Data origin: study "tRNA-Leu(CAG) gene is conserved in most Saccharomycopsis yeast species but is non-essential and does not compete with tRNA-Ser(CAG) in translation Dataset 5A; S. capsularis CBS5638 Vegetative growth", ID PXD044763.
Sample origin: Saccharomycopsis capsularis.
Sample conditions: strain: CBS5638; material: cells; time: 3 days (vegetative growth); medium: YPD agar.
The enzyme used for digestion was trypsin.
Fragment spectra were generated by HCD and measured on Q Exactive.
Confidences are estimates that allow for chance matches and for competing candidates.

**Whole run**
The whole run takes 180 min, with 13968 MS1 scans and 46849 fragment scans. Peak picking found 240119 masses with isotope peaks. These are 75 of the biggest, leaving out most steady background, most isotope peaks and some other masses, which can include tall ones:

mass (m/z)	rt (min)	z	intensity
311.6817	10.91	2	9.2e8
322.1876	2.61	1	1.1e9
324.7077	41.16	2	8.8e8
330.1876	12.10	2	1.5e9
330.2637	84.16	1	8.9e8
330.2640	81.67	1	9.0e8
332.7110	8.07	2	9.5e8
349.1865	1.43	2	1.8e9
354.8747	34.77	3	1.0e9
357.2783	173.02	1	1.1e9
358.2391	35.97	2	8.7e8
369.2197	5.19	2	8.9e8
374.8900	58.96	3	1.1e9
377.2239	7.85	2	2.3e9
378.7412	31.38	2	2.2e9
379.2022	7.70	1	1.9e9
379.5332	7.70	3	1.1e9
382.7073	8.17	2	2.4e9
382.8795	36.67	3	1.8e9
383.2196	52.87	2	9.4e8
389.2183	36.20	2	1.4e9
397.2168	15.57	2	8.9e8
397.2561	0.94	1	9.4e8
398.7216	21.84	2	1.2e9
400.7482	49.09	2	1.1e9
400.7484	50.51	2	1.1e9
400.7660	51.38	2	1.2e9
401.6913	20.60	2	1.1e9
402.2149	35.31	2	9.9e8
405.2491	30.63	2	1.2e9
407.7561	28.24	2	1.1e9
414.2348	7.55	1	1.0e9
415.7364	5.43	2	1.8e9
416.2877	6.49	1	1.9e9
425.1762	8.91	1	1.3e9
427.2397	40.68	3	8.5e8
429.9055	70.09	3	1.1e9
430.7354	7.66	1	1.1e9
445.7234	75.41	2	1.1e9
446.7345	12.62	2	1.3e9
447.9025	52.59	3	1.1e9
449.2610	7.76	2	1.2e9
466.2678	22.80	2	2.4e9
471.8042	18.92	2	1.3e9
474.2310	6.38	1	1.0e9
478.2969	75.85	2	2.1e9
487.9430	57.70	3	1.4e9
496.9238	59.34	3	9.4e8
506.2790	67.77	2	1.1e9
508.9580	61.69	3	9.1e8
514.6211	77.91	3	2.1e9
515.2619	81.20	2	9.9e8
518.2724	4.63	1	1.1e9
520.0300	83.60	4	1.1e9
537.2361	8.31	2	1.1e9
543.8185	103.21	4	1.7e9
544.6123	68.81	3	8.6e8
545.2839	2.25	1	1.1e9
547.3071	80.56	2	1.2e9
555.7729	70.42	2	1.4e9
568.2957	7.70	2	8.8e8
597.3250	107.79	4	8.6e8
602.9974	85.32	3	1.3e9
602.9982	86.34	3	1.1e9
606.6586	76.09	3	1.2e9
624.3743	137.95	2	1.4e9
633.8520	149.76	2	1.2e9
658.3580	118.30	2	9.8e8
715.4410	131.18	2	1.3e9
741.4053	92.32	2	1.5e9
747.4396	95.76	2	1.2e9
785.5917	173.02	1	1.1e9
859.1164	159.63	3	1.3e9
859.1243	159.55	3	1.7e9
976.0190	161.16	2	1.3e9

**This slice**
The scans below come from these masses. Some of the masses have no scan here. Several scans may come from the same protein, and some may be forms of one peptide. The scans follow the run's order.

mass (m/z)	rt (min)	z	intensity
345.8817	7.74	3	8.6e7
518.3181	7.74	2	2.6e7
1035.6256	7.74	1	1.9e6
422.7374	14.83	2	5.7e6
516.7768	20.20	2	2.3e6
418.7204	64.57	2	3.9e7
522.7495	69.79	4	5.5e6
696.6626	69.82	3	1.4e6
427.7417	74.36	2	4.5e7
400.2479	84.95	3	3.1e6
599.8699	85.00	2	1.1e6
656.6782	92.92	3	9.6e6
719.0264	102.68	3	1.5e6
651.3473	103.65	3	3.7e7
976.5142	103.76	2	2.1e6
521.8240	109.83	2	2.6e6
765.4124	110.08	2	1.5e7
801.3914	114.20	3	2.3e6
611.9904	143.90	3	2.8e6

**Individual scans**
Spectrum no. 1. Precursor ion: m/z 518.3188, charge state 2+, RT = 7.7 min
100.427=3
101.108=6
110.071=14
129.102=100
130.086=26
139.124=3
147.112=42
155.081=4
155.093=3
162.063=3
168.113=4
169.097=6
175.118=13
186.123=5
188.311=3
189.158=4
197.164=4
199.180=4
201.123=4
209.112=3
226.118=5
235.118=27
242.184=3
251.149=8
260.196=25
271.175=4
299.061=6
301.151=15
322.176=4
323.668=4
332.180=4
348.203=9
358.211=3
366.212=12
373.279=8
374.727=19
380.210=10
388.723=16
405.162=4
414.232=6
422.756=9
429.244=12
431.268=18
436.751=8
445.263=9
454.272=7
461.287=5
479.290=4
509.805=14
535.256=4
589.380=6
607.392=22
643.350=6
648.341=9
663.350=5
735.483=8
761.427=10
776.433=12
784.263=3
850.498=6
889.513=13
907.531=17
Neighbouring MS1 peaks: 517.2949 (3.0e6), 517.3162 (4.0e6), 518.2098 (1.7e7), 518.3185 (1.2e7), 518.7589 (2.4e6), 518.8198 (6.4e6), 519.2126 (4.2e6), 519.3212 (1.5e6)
Matches: {"KGDKPHLLK": 0.99}
Ion assignments:
- 129.10: y(1)-H2O
- 147.11: y(1)
- 235.12: internal PH
- 130.09: y(1)-NH3
- 260.20: y(2)
- 607.39: y(5)
- 907.53: y(8)
- 388.72: b(7)++
- 301.15: b(3)
- 509.81: precursor-NH3++
- 110.07: imm H
- 889.51: b(8)
- 776.43: b(7)
- 429.24: b(4)
- 380.21: b(7)-NH3++
- 445.26: b(8)++
- 348.20: internal PHL
- 373.28: y(3)
- 436.75: b(8)-NH3++
- 251.15: internal HL
- 735.48: y(6)
- 454.27: y(8)++
- 169.10: b(2)-NH3
- 101.11: a(1)
- 186.12: b(2)
- 461.29: internal PHLL
- 663.35: b(6)
- 323.67: b(6)-NH3++
- 332.18: b(6)++
- 168.11: b(2)-H2O
- 242.18: y(2)-H2O

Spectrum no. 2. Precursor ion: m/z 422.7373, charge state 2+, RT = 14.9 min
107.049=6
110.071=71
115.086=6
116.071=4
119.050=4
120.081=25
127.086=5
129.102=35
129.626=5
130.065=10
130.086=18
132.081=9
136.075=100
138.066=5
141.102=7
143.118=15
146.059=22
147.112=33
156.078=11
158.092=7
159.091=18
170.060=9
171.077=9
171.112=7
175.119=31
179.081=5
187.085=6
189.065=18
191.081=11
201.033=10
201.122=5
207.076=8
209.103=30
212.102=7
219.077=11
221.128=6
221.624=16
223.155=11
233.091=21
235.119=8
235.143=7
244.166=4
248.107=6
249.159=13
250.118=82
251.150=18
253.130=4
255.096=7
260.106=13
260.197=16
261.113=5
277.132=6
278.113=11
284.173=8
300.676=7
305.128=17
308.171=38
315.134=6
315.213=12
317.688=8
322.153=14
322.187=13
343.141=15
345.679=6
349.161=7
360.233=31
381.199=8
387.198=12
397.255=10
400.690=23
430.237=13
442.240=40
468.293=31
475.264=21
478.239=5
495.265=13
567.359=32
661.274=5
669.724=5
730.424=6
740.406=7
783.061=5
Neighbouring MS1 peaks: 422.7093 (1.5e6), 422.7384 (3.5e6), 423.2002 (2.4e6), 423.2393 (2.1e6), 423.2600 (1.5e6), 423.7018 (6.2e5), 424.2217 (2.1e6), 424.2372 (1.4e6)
Matches: {"NYVAHIK": 0.90}
Ion assignments:
- 136.08: imm Y
- 250.12: a(2)
- 110.07: imm H
- 308.17: internal VAH
- 129.10: y(1)-H2O
- 147.11: y(1)
- 567.36: y(5)
- 468.29: y(4)
- 130.09: y(1)-NH3
- 260.20: y(2)
- 322.19: internal AHI
- 260.11: b(2)-H2O
- 278.11: b(2)
- 397.26: y(3)
- 730.42: y(6)

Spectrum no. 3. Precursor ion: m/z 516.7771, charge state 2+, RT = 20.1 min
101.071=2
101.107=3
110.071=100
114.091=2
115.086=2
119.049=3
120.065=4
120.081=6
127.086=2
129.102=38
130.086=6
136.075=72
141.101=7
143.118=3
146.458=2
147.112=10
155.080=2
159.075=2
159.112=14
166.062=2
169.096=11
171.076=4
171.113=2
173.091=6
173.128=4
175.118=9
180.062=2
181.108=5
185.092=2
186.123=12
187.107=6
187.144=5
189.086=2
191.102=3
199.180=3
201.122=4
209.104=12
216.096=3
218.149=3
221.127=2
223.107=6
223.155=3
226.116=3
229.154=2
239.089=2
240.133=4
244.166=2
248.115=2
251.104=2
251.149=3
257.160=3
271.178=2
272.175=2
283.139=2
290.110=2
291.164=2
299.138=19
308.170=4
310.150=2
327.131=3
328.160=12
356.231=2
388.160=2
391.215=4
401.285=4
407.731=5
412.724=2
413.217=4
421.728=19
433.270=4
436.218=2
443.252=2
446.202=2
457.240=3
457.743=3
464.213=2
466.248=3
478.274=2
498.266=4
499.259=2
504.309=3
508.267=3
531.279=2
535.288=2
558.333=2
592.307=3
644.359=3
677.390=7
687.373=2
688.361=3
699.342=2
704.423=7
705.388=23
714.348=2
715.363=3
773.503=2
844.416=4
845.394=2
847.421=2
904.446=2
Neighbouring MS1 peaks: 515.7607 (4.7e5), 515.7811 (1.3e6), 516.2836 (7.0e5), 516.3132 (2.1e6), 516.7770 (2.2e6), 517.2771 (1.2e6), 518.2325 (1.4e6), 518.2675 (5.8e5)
Matches: {"KGSYVGIHAT": 0.99}
Ion assignments:
- 110.07: imm H
- 136.08: imm Y
- 705.39: b(7)
- 421.73: b(8)++
- 186.12: b(2)
- 328.16: y(3)
- 209.10: internal HA
- 169.10: b(2)-NH3
- 173.09: y(2)-H2O
- 181.11: internal HA-CO
- 413.22: b(8)-NH3++
- 120.07: y(1)
- 308.17: internal GIH
- 498.27: y(5)
- 191.10: y(2)
- 143.12: internal GI-CO
- 223.16: internal IH-CO
- 101.11: a(1)
- 592.31: b(6)
- 251.15: internal IH
- 688.36: b(7)-NH3
- 508.27: precursor-NH3++
- 457.74: b(9)++ isotope
- 457.24: b(9)++
- 904.45: y(9)
- 310.15: y(3)-H2O
- 847.42: y(8)
- 535.29: b(5)
- 171.11: internal GI
- 436.22: b(4)
- 687.37: b(7)-H2O
- 412.72: b(8)-H2O++

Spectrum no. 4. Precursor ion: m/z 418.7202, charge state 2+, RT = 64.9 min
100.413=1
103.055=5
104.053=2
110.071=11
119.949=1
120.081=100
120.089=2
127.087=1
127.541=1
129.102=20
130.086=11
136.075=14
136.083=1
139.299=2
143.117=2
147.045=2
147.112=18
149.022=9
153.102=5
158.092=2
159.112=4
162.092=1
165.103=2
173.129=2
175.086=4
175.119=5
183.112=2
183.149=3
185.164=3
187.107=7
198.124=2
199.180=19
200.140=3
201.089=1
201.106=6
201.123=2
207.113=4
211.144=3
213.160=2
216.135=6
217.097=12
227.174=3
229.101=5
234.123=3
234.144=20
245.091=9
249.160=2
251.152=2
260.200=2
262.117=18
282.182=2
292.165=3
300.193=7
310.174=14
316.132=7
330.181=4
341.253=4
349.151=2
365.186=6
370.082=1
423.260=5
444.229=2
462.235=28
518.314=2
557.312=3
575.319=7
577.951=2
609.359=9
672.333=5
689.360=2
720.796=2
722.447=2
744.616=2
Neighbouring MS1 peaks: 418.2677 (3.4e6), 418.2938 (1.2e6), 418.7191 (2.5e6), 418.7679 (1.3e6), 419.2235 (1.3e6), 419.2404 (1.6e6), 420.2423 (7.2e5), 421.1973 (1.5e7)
Matches: {"FNLPMSK": 0.99}
Ion assignments:
- 120.08: imm F
- 462.24: y(4)
- 129.10: y(1)-H2O
- 234.14: y(2)
- 262.12: b(2)
- 147.11: y(1)
- 130.09: y(1)-NH3
- 245.09: b(2)-NH3
- 575.32: y(5)
- 316.13: internal PMS
- 201.11: internal PM-CO
- 365.19: y(3)
- 216.14: y(2)-H2O
- 672.33: y(6)-NH3
- 229.10: internal PM
- 234.12: a(2)
- 183.15: internal LP-CO
- 211.14: internal LP
- 557.31: y(5)-H2O
- 444.23: y(4)-H2O
- 689.36: y(6)
- 104.05: imm M

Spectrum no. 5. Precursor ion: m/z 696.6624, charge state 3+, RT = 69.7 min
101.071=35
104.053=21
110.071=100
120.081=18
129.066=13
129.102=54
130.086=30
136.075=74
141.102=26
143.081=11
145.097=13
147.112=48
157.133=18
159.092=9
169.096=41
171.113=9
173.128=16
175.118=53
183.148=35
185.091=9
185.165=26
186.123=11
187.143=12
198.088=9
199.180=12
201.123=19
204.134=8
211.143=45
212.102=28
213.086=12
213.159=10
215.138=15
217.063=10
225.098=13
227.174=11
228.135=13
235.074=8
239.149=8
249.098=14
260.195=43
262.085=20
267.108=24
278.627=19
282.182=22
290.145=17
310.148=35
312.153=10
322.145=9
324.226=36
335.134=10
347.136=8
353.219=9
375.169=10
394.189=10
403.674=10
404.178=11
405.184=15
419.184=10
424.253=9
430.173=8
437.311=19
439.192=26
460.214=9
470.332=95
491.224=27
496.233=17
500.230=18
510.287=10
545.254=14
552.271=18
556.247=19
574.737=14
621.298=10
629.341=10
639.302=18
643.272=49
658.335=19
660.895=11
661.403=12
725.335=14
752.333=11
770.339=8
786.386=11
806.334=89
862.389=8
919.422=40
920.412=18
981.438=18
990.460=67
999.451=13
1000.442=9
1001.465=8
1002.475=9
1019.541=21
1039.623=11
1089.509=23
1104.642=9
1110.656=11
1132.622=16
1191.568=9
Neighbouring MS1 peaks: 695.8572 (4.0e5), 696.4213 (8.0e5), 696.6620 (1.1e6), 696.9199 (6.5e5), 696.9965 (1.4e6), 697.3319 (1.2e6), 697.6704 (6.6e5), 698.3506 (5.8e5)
Matches: {"TAHELSMQTVAIYSHEDR": 0.99}
Ion assignments:
- 110.07: imm H
- 806.33: y(6)
- 136.08: imm Y
- 990.46: y(8)
- 175.12: y(1)
- 643.27: y(5)
- 919.42: y(7)
- 101.07: imm Q
- 310.15: b(3)
- 491.22: b(9)-H2O++
- 439.19: b(4)
- 1089.51: y(9)
- 104.05: imm M
- 556.25: y(4)
- 278.63: y(4)++
- 981.44: b(9)-H2O
- 552.27: b(5)
- 500.23: b(9)++
- 639.30: b(6)
- 290.15: y(2)
- 725.34: y(12)++
- 999.45: b(9)
- 145.10: a(2)
- 752.33: b(7)-H2O
- 403.67: y(6)++
- 621.30: b(6)-H2O
- 419.18: y(3)
- 460.21: y(7)++
- 322.15: y(5)++
- 770.34: b(7)
- 347.14: internal SMQ

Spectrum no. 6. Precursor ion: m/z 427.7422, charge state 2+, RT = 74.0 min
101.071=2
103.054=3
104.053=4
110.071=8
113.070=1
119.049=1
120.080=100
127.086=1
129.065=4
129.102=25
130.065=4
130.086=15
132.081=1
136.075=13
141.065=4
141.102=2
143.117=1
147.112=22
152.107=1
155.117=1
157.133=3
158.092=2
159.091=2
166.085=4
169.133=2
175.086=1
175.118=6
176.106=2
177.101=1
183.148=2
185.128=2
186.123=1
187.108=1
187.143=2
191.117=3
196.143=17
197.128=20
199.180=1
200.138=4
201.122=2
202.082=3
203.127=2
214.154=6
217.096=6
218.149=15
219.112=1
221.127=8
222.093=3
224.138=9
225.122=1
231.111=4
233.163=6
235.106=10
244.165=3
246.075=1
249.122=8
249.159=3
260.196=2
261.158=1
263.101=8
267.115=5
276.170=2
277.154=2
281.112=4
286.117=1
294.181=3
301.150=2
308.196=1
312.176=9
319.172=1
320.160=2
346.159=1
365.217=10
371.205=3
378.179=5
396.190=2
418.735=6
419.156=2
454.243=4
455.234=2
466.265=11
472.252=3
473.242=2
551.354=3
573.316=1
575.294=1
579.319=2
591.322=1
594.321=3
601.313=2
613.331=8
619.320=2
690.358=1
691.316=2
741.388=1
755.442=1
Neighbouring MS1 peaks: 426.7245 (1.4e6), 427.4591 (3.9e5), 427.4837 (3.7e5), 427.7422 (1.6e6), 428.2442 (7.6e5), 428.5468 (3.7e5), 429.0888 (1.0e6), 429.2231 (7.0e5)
Matches: {"(+26)-KSFFTAK": 0.80, "(+26)-KSFTFAK": 0.05}
The peaks leave doubt about the order of one residue pair.
Ion assignments, assuming the first:
- 120.08: imm F
- 129.10: y(1)-H2O
- 147.11: y(1)
- 130.09: y(1)-NH3
- 218.15: y(2)
- 466.27: y(4)
- 235.11: internal SF
- 224.14: b(2)-H2O
- 613.33: y(5)
- 221.13: internal FT-CO
- 249.12: internal FT
- 418.74: precursor-H2O++
- 217.10: internal SF-H2O
- 214.15: a(2)
- 378.18: internal FFT-H2O
- 231.11: internal FT-H2O
- 200.14: y(2)-H2O
- 371.21: b(3)-H2O
- 201.12: y(2)-NH3
- 619.32: b(5)-H2O
- 320.16: internal FTA
- 396.19: internal FFT
- 225.12: b(2)-NH3
- 690.36: b(6)-H2O
- 155.12: b(1)
- 319.17: b(5)++

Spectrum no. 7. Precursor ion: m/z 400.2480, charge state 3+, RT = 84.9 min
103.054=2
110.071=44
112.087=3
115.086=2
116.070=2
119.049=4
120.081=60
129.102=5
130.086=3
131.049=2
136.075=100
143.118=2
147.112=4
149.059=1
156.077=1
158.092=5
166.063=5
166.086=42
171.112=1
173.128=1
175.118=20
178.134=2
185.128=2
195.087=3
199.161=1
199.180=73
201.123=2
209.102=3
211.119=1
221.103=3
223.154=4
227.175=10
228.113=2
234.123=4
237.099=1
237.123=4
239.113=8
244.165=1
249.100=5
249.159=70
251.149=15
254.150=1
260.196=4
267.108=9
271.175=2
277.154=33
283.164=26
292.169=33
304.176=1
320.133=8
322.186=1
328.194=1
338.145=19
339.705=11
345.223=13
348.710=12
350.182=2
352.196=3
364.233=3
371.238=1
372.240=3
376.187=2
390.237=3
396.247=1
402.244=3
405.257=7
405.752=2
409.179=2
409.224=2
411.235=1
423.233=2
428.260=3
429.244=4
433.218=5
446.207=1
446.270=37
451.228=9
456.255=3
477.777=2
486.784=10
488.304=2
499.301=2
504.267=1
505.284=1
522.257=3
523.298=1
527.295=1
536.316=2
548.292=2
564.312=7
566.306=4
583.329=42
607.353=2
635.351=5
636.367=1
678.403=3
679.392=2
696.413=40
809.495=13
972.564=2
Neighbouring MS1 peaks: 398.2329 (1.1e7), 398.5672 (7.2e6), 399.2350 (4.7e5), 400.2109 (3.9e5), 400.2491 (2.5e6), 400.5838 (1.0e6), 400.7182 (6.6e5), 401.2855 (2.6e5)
Matches: {"LIYLLHTGLR": 0.99}
Ion assignments:
- 136.08: imm Y
- 199.18: a(2)
- 249.16: internal IY-CO
- 110.07: imm H
- 583.33: y(5)
- 696.41: y(6)
- 446.27: y(4)
- 292.17: y(5)++
- 277.15: internal IY
- 283.16: y(5)-H2O++
- 175.12: y(1)
- 251.15: internal LH
- 809.50: y(7)
- 345.22: y(3)
- 348.71: y(6)++
- 339.71: y(6)-H2O++
- 486.78: y(8)++
- 227.18: b(2)
- 239.11: internal HT
- 158.09: y(1)-NH3
- 223.15: internal LH-CO
- 566.31: y(5)-NH3
- 429.24: y(4)-NH3
- 390.24: b(3)
- 428.26: y(4)-H2O
- 678.40: y(6)-H2O
- 364.23: internal LLH
- 221.10: internal HT-H2O
- 352.20: internal LHT
- 112.09: imm R-NH3
- 679.39: y(6)-NH3
- 477.78: y(8)-H2O++
- 271.18: y(2)-NH3
- 143.12: internal GL-CO
- 972.56: y(8)
- 396.25: y(7)-H2O++
- 211.12: internal HT-CO
- 527.30: internal YLLH
- 171.11: internal GL
- 328.19: y(3)-NH3

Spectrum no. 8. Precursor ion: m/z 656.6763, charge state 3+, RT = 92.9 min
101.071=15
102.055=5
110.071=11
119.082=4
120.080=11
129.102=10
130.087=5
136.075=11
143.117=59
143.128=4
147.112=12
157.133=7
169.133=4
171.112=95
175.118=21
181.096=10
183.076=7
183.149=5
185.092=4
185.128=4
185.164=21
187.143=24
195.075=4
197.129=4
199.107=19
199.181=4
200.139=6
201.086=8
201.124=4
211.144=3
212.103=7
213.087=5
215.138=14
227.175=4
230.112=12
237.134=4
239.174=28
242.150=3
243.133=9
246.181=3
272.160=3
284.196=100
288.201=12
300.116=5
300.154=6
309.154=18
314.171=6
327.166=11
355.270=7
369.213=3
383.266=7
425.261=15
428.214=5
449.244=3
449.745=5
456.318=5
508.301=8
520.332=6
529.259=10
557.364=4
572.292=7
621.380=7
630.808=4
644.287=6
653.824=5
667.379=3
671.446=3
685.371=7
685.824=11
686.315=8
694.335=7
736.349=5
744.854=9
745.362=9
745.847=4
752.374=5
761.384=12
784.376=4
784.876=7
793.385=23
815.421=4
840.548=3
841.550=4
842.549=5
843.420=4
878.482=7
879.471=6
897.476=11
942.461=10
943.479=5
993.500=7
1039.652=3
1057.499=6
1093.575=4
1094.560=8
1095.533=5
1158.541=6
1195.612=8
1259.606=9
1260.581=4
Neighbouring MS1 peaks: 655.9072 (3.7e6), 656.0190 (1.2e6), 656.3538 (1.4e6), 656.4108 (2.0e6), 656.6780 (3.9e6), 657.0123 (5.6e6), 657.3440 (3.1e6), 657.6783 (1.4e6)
Matches: {"GLLVPTQTTDQELM(ox)HIR": 0.99}
Ion assignments:
- 284.20: b(3)
- 171.11: b(2)
- 143.12: a(2)
- 793.39: y(13)++
- 175.12: y(1)
- 199.11: internal PT
- 309.15: internal PTQ-H2O
- 425.26: y(3)
- 101.07: imm Q
- 215.14: internal EL-CO
- 761.38: y(13)-CH4SO++
- 230.11: internal TQ
- 288.20: y(2)
- 110.07: imm H
- 897.48: b(16)++
- 327.17: internal PTQ
- 685.82: y(11)-NH3++
- 529.26: y(8)++
- 181.10: internal PT-H2O
- 243.13: internal EL
- 745.36: y(12)++ isotope
- 744.85: y(12)++
- 1259.61: y(10)
- 1094.56: y(9)-CH4SO
- 878.48: y(7)-CH4SO
- 355.27: a(4)
- 572.29: y(4)
- 383.27: b(4)
- 621.38: y(5)-CH4SO
- 694.34: y(11)++
- 212.10: internal TQ-H2O
- 685.37: y(5)
- 784.88: y(13)-NH3++
- 1158.54: y(9)
- 644.29: internal PTQTTD
- 1057.50: y(8)
- 736.35: y(12)-NH3++
- 102.06: imm E
- 428.21: internal PTQT
- 227.18: internal LL
- 199.18: internal LL-CO
- 197.13: internal VP
- 784.38: y(13)-H2O++
- 169.13: internal VP-CO

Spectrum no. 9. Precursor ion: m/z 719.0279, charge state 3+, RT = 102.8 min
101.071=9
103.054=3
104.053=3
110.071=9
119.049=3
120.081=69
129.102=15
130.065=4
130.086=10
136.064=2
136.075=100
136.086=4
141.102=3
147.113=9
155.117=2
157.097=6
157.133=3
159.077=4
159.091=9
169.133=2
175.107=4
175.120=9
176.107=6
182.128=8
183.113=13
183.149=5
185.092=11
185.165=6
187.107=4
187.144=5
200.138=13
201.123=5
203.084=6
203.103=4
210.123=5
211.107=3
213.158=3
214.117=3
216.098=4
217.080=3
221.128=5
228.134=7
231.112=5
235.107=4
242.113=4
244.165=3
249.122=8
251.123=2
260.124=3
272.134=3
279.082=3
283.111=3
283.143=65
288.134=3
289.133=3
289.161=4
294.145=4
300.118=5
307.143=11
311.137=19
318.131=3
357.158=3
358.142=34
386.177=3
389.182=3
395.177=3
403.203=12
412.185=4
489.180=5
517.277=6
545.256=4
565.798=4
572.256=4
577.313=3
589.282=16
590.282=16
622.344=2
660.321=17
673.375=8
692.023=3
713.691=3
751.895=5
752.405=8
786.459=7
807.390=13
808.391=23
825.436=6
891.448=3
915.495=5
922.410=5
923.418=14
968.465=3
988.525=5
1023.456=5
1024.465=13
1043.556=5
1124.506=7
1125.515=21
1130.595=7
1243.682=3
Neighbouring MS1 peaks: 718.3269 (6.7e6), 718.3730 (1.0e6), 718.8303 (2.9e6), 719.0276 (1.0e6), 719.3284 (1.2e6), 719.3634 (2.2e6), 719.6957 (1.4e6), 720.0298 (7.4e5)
Matches: {"QVM(ox)MFSATLSQEIRPIC(cam)K": 0.98}
Ion assignments:
- 120.08: imm F
- 358.14: b(3)-NH3
- 589.28: b(5)-CH4SO
- 129.10: y(1)-H2O
- 200.14: a(2)
- 403.20: y(3)-NH3
- 307.14: y(2)
- 130.09: y(1)-NH3
- 147.11: y(1)
- 101.07: a(1)
- 673.38: y(5)
- 1130.60: y(9)
- 228.13: b(2)
- 786.46: y(6)
- 517.28: y(4)
- 825.44: y(14)++
- 915.50: y(7)
- 751.90: y(13)++
- 210.12: b(2)-H2O
- 489.18: b(4)-NH3
- 1043.56: y(8)
- 242.11: internal SAT-H2O
- 565.80: y(9)++
- 357.16: b(3)-H2O
- 289.13: y(2)-H2O
- 260.12: internal SAT
- 1243.68: y(10)
- 104.05: imm M
- 211.11: b(2)-NH3
- 622.34: y(10)++

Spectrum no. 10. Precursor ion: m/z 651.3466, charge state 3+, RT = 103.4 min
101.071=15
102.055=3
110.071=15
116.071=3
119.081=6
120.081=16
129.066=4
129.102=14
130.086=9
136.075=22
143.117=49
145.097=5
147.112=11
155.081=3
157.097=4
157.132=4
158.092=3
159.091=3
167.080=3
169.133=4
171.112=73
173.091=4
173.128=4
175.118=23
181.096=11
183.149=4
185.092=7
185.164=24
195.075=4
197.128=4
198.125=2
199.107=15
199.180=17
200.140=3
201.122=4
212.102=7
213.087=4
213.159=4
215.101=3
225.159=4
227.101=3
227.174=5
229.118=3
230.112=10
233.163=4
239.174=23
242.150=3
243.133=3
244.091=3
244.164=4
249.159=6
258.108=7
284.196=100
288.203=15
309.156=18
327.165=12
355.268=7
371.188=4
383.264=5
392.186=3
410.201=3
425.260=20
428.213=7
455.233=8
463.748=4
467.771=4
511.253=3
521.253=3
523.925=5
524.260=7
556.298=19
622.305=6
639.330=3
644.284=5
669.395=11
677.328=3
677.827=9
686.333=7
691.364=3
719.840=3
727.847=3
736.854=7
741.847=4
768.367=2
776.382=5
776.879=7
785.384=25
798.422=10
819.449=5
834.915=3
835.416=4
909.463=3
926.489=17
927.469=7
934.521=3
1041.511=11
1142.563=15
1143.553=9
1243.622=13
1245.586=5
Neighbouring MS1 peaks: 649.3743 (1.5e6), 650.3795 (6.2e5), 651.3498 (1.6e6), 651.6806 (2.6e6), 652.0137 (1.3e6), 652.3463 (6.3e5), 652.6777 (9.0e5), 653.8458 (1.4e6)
Relative to scan 8, the neutral mass is about 15.99 Da lighter. The peaks in common include that scan's b(2), b(3), b(4), y(1), y(2) and y(3). Shifted by that mass, divided by the ion's charge: scan 8's y(4) to 556.30, y(5) to 669.40, y(8) to 1041.51, y(8)++ to 521.25, y(9) to 1142.56.
Matches: {"GLLVPTQTTDQELMHIR": 0.99}
Ion assignments:
- 284.20: b(3)
- 171.11: b(2)
- 143.12: a(2)
- 785.38: y(13)++
- 185.16: internal LV-CO
- 175.12: y(1)
- 425.26: y(3)
- 556.30: y(4)
- 309.16: internal PTQ-H2O
- 199.18: internal LL-CO
- 926.49: y(7)
- 101.07: imm Q
- 199.11: internal PT
- 110.07: imm H
- 288.20: y(2)
- 1142.56: y(9)
- 1243.62: y(10)
- 327.17: internal PTQ
- 1041.51: y(8)
- 669.40: y(5)
- 181.10: internal PT-H2O
- 230.11: internal TQ
- 798.42: y(6)
- 677.83: y(11)-NH3++
- 455.23: y(7)-NH3++
- 736.85: y(12)++
- 258.11: internal QE
- 776.88: y(13)-NH3++
- 355.27: a(4)
- 212.10: internal TQ-H2O
- 686.33: y(11)++
- 428.21: internal PTQT
- 622.31: y(10)++
- 383.26: b(4)
- 776.38: y(13)-H2O++
- 644.28: internal PTQTTD
- 227.17: internal LL
- 463.75: y(7)++
- 169.13: internal VP-CO
- 197.13: internal VP
- 835.42: y(14)++ isotope
- 213.16: internal LV
- 371.19: internal QEL
- 243.13: internal EL
- 909.46: y(7)-NH3
- 727.85: y(12)-H2O++
- 521.25: y(8)++
- 677.33: y(11)-H2O++
- 244.09: internal DQ
- 834.92: y(14)++
- 102.06: imm E
- 158.09: y(1)-NH3

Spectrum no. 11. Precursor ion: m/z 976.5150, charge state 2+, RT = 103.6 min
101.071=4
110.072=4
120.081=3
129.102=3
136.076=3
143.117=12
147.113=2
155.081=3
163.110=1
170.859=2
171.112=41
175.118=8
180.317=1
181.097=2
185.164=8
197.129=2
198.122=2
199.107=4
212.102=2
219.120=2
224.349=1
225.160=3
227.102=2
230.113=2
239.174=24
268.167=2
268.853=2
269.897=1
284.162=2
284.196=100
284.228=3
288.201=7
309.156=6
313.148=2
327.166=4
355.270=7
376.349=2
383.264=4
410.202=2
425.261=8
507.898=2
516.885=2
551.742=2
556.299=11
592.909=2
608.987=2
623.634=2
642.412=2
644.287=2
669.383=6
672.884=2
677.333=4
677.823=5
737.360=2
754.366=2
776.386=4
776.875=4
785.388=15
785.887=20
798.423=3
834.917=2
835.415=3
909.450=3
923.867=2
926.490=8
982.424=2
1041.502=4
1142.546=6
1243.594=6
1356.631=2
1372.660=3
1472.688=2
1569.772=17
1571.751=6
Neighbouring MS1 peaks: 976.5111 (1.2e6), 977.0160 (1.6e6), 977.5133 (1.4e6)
The same neutral mass as scan 10, at another charge and at about the same time. The peaks in common include scan 10's y(5), y(6), y(7), y(8), y(9), y(10), y(13)++ and y(14)++.
Matches: {"GLLVPTQTTDQELMHIR": 0.99}
Ion assignments:
- 284.20: b(3)
- 171.11: b(2)
- 785.89: y(13)++ isotope
- 1569.77: y(13)
- 785.39: y(13)++
- 143.12: a(2)
- 556.30: y(4)
- 425.26: y(3)
- 175.12: y(1)
- 926.49: y(7)
- 288.20: y(2)
- 355.27: a(4)
- 1243.59: y(10)
- 1142.55: y(9)
- 309.16: internal PTQ-H2O
- 669.38: y(5)
- 677.82: y(11)-NH3++
- 199.11: internal PT
- 110.07: imm H
- 327.17: internal PTQ
- 776.88: y(13)-NH3++
- 101.07: imm Q
- 383.26: b(4)
- 1041.50: y(8)
- 776.39: y(13)-H2O++
- 677.33: y(11)-H2O++
- 835.42: y(14)++ isotope
- 798.42: y(6)
- 909.45: y(7)-NH3
- 834.92: y(14)++
- 212.10: internal TQ-H2O
- 181.10: internal PT-H2O
- 230.11: internal TQ
- 644.29: internal PTQTTD
- 197.13: internal VP

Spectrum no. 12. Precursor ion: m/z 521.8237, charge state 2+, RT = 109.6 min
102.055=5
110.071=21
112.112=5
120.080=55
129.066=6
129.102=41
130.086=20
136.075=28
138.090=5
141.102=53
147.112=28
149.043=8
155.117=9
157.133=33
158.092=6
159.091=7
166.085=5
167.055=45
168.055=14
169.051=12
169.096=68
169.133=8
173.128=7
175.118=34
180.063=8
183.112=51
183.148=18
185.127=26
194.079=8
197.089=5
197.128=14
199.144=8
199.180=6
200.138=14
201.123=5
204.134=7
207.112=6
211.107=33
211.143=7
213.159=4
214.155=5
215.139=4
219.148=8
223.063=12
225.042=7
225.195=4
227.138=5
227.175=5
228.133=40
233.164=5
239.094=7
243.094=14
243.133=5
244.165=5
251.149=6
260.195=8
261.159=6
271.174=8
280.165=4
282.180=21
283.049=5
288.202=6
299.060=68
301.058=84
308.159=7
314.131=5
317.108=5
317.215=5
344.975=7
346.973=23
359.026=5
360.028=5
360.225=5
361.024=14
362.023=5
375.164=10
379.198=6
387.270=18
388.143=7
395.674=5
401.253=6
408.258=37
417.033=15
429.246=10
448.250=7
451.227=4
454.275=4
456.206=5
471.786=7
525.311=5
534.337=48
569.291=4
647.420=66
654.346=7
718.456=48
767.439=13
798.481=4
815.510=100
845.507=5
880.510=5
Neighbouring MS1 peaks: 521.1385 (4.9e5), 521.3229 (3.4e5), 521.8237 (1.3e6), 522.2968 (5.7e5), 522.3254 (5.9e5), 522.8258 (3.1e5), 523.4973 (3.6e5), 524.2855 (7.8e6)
Matches: {"LNPALFVLR": 0.99}
Ion assignments:
- 815.51: y(7)
- 647.42: y(5)
- 120.08: imm F
- 534.34: y(4)
- 718.46: y(6)
- 228.13: b(2)
- 408.26: y(7)++
- 175.12: y(1)
- 211.11: b(2)-NH3
- 282.18: internal PAL
- 387.27: y(3)
- 200.14: a(2)
- 429.25: internal PALF
- 271.17: y(2)-NH3
- 308.16: b(3)-NH3
- 158.09: y(1)-NH3
- 288.20: y(2)
- 379.20: b(4)-NH3
- 360.23: internal LFV
- 798.48: y(7)-NH3

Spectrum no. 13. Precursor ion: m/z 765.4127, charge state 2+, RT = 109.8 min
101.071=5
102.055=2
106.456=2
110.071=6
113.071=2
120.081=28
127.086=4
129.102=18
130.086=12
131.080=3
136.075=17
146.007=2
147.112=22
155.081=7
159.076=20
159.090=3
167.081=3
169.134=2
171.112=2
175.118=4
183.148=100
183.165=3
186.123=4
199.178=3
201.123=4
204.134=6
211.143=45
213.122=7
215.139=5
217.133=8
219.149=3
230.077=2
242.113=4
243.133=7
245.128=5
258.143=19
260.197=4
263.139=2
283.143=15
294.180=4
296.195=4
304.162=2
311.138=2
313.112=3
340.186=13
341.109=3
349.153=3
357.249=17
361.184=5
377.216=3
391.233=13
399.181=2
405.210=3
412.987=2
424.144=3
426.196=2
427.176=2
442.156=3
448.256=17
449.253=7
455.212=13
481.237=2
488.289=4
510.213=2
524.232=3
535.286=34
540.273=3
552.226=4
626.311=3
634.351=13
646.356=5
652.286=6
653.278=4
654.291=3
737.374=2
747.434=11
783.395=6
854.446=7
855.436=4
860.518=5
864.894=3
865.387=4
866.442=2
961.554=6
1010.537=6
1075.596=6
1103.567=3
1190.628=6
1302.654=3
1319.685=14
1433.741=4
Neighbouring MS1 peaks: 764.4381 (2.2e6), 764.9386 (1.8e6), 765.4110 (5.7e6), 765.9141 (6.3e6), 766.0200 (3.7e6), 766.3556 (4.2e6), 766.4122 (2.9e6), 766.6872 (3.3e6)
Matches: {"(+26)-ALEDNTLLVSGPFK": 0.75, "another sequence or form": 0.25}
Ion assignments:
- 183.15: a(2)
- 211.14: b(2)
- 535.29: y(5)
- 120.08: imm F
- 147.11: y(1)
- 129.10: y(1)-H2O
- 448.26: y(4)
- 1319.69: y(12)
- 340.19: b(3)
- 391.23: y(3)
- 634.35: y(6)
- 455.21: b(4)
- 130.09: y(1)-NH3
- 747.43: y(7)
- 217.13: internal PF-CO
- 155.08: internal GP
- 243.13: internal LE
- 1190.63: y(11)
- 783.40: b(7)
- 961.55: y(9)
- 1075.60: y(10)
- 652.29: b(6)-H2O
- 860.52: y(8)
- 245.13: internal PF
- 215.14: internal TL
- 653.28: b(6)-NH3
- 242.11: internal SGP
- 127.09: internal GP-CO
- 294.18: y(2)
- 552.23: b(5)-NH3
- 1302.65: y(12)-NH3
- 102.06: imm E
- 230.08: internal DN

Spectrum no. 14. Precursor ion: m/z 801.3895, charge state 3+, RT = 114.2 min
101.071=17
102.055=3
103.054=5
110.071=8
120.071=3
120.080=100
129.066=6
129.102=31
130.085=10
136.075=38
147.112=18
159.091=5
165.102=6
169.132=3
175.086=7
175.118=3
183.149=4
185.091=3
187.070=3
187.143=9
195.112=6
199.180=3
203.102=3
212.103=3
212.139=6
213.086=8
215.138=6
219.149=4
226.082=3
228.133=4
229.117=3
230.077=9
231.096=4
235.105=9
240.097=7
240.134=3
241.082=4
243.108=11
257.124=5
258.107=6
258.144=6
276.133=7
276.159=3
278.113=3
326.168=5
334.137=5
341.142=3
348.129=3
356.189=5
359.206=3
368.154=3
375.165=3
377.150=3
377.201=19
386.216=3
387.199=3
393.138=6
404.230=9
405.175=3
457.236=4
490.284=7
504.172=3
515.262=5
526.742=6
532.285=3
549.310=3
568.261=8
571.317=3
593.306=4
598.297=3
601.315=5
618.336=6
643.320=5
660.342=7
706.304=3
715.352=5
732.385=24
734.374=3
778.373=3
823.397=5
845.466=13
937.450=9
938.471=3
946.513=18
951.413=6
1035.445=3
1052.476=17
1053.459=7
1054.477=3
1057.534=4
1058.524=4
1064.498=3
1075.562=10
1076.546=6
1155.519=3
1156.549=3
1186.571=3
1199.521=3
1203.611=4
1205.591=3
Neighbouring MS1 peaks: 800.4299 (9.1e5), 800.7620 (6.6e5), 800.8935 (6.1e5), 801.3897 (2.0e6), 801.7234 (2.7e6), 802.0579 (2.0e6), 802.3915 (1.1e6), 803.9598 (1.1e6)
Matches: {"KFQQQYNDFQETINQLTEK": 0.99}
Ion assignments:
- 120.08: imm F
- 136.08: imm Y
- 129.10: y(1)-H2O
- 732.39: y(6)
- 377.20: y(3)
- 147.11: y(1)
- 946.51: y(8)
- 101.07: imm Q
- 1052.48: b(8)
- 845.47: y(7)
- 243.11: internal NQ
- 130.09: y(1)-NH3
- 1075.56: y(9)
- 187.14: internal TI-CO
- 230.08: internal ND
- 404.23: b(3)
- 937.45: b(7)
- 213.09: internal ET-H2O
- 276.13: internal FQ
- 660.34: b(5)
- 490.28: y(4)
- 240.10: internal QE-H2O
- 258.11: internal QE
- 618.34: y(5)
- 258.14: y(2)-H2O
- 526.74: b(8)++
- 215.14: internal TI
- 393.14: internal YND
- 715.35: y(6)-NH3
- 601.32: y(5)-NH3
- 515.26: b(4)-NH3
- 356.19: internal INQ
- 643.32: b(5)-NH3
- 823.40: b(6)
- 257.12: internal QQ
- 1057.53: y(9)-H2O
- 228.13: internal IN
- 231.10: internal ET
- 457.24: internal TINQ
- 593.31: y(10)-H2O++
- 1058.52: y(9)-NH3
- 1203.61: y(10)
- 532.29: b(4)
- 386.22: b(3)-H2O
- 102.06: imm E
- 1035.45: b(8)-NH3
- 405.18: internal FQE
- 278.11: internal YN
- 276.16: y(2)
- 387.20: b(3)-NH3
- 203.10: internal ET-CO

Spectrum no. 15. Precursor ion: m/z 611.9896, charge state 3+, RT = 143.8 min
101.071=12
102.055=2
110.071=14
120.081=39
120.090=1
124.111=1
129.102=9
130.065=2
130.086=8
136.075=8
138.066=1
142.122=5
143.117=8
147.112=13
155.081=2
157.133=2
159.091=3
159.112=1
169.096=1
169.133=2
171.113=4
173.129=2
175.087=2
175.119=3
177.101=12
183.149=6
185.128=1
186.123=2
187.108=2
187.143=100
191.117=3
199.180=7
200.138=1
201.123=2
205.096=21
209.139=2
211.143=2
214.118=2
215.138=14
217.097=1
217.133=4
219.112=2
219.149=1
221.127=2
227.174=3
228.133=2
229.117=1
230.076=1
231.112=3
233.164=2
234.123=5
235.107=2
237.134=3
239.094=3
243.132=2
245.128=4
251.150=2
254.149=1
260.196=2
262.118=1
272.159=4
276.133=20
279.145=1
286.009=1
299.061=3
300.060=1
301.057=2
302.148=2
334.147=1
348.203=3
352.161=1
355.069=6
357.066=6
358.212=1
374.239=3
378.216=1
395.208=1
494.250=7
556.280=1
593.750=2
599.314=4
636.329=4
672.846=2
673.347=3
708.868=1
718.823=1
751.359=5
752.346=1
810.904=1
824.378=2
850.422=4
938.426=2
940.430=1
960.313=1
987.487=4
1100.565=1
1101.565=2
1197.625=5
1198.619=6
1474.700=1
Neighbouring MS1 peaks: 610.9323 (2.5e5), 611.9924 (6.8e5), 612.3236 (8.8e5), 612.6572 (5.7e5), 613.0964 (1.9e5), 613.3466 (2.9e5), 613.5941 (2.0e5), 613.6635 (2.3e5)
Matches: unidentified

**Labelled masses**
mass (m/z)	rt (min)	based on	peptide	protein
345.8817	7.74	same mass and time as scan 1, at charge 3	KGDKPHLLK	60S ribosomal protein L6 (A0AAV5QDS6)
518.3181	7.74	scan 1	KGDKPHLLK	60S ribosomal protein L6 (A0AAV5QDS6)
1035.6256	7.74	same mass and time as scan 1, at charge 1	KGDKPHLLK	60S ribosomal protein L6 (A0AAV5QDS6)
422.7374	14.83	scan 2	NYVAHIK	Fmp41 protein (A0AAV5QSP1)
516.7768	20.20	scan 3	KGSYVGIHAT	RNA helicase (A0AAV5QSS6)
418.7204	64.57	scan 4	FNLPMSK	Gvp36 protein (A0AAV5QTW2)
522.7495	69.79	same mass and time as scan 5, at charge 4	TAHELSMQTVAIYSHEDR	Pyruvate carboxylase (A0AAV5QSU1)
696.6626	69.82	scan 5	TAHELSMQTVAIYSHEDR	Pyruvate carboxylase (A0AAV5QSU1)
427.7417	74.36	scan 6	(+26)-KSFFTAK (uncertain)	U4/U6-U5 snRNP complex subunit (A0AAV5QN34), if the peptide is right
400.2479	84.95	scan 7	LIYLLHTGLR	Protein RMD9-like, mitochondrial (A0AAV5QKR6)
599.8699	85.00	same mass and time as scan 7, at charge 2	LIYLLHTGLR	Protein RMD9-like, mitochondrial (A0AAV5QKR6)
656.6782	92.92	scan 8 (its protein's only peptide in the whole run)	GLLVPTQTTDQELM(ox)HIR	TIF6 (rests on one peptide)
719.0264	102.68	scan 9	QVM(ox)MFSATLSQEIRPIC(cam)K	RNA helicase (A0AAV5QSS6)
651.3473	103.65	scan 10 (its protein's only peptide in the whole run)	GLLVPTQTTDQELMHIR	TIF6 (rests on one peptide)
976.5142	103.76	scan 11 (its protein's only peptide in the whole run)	GLLVPTQTTDQELMHIR	TIF6 (rests on one peptide)
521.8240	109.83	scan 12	LNPALFVLR	U4/U6-U5 snRNP complex subunit (A0AAV5QN34)
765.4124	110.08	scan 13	(+26)-ALEDNTLLVSGPFK (uncertain)	60S ribosomal protein L6 (A0AAV5QDS6), if the peptide is right
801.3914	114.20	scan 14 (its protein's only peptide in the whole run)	KFQQQYNDFQETINQLTEK	Tubulin-binding prefolding complex subunit (A0AAV5QTJ5) (rests on one peptide)
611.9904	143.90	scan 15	unknown	-

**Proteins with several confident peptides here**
- Scans 3 and 9: 2 peptides of RNA helicase (DASC09_051040, A0AAV5QSS6, Saccharomycopsis crataegensis). These scans cover residues 41-50 and 230-247 of its 434 residues.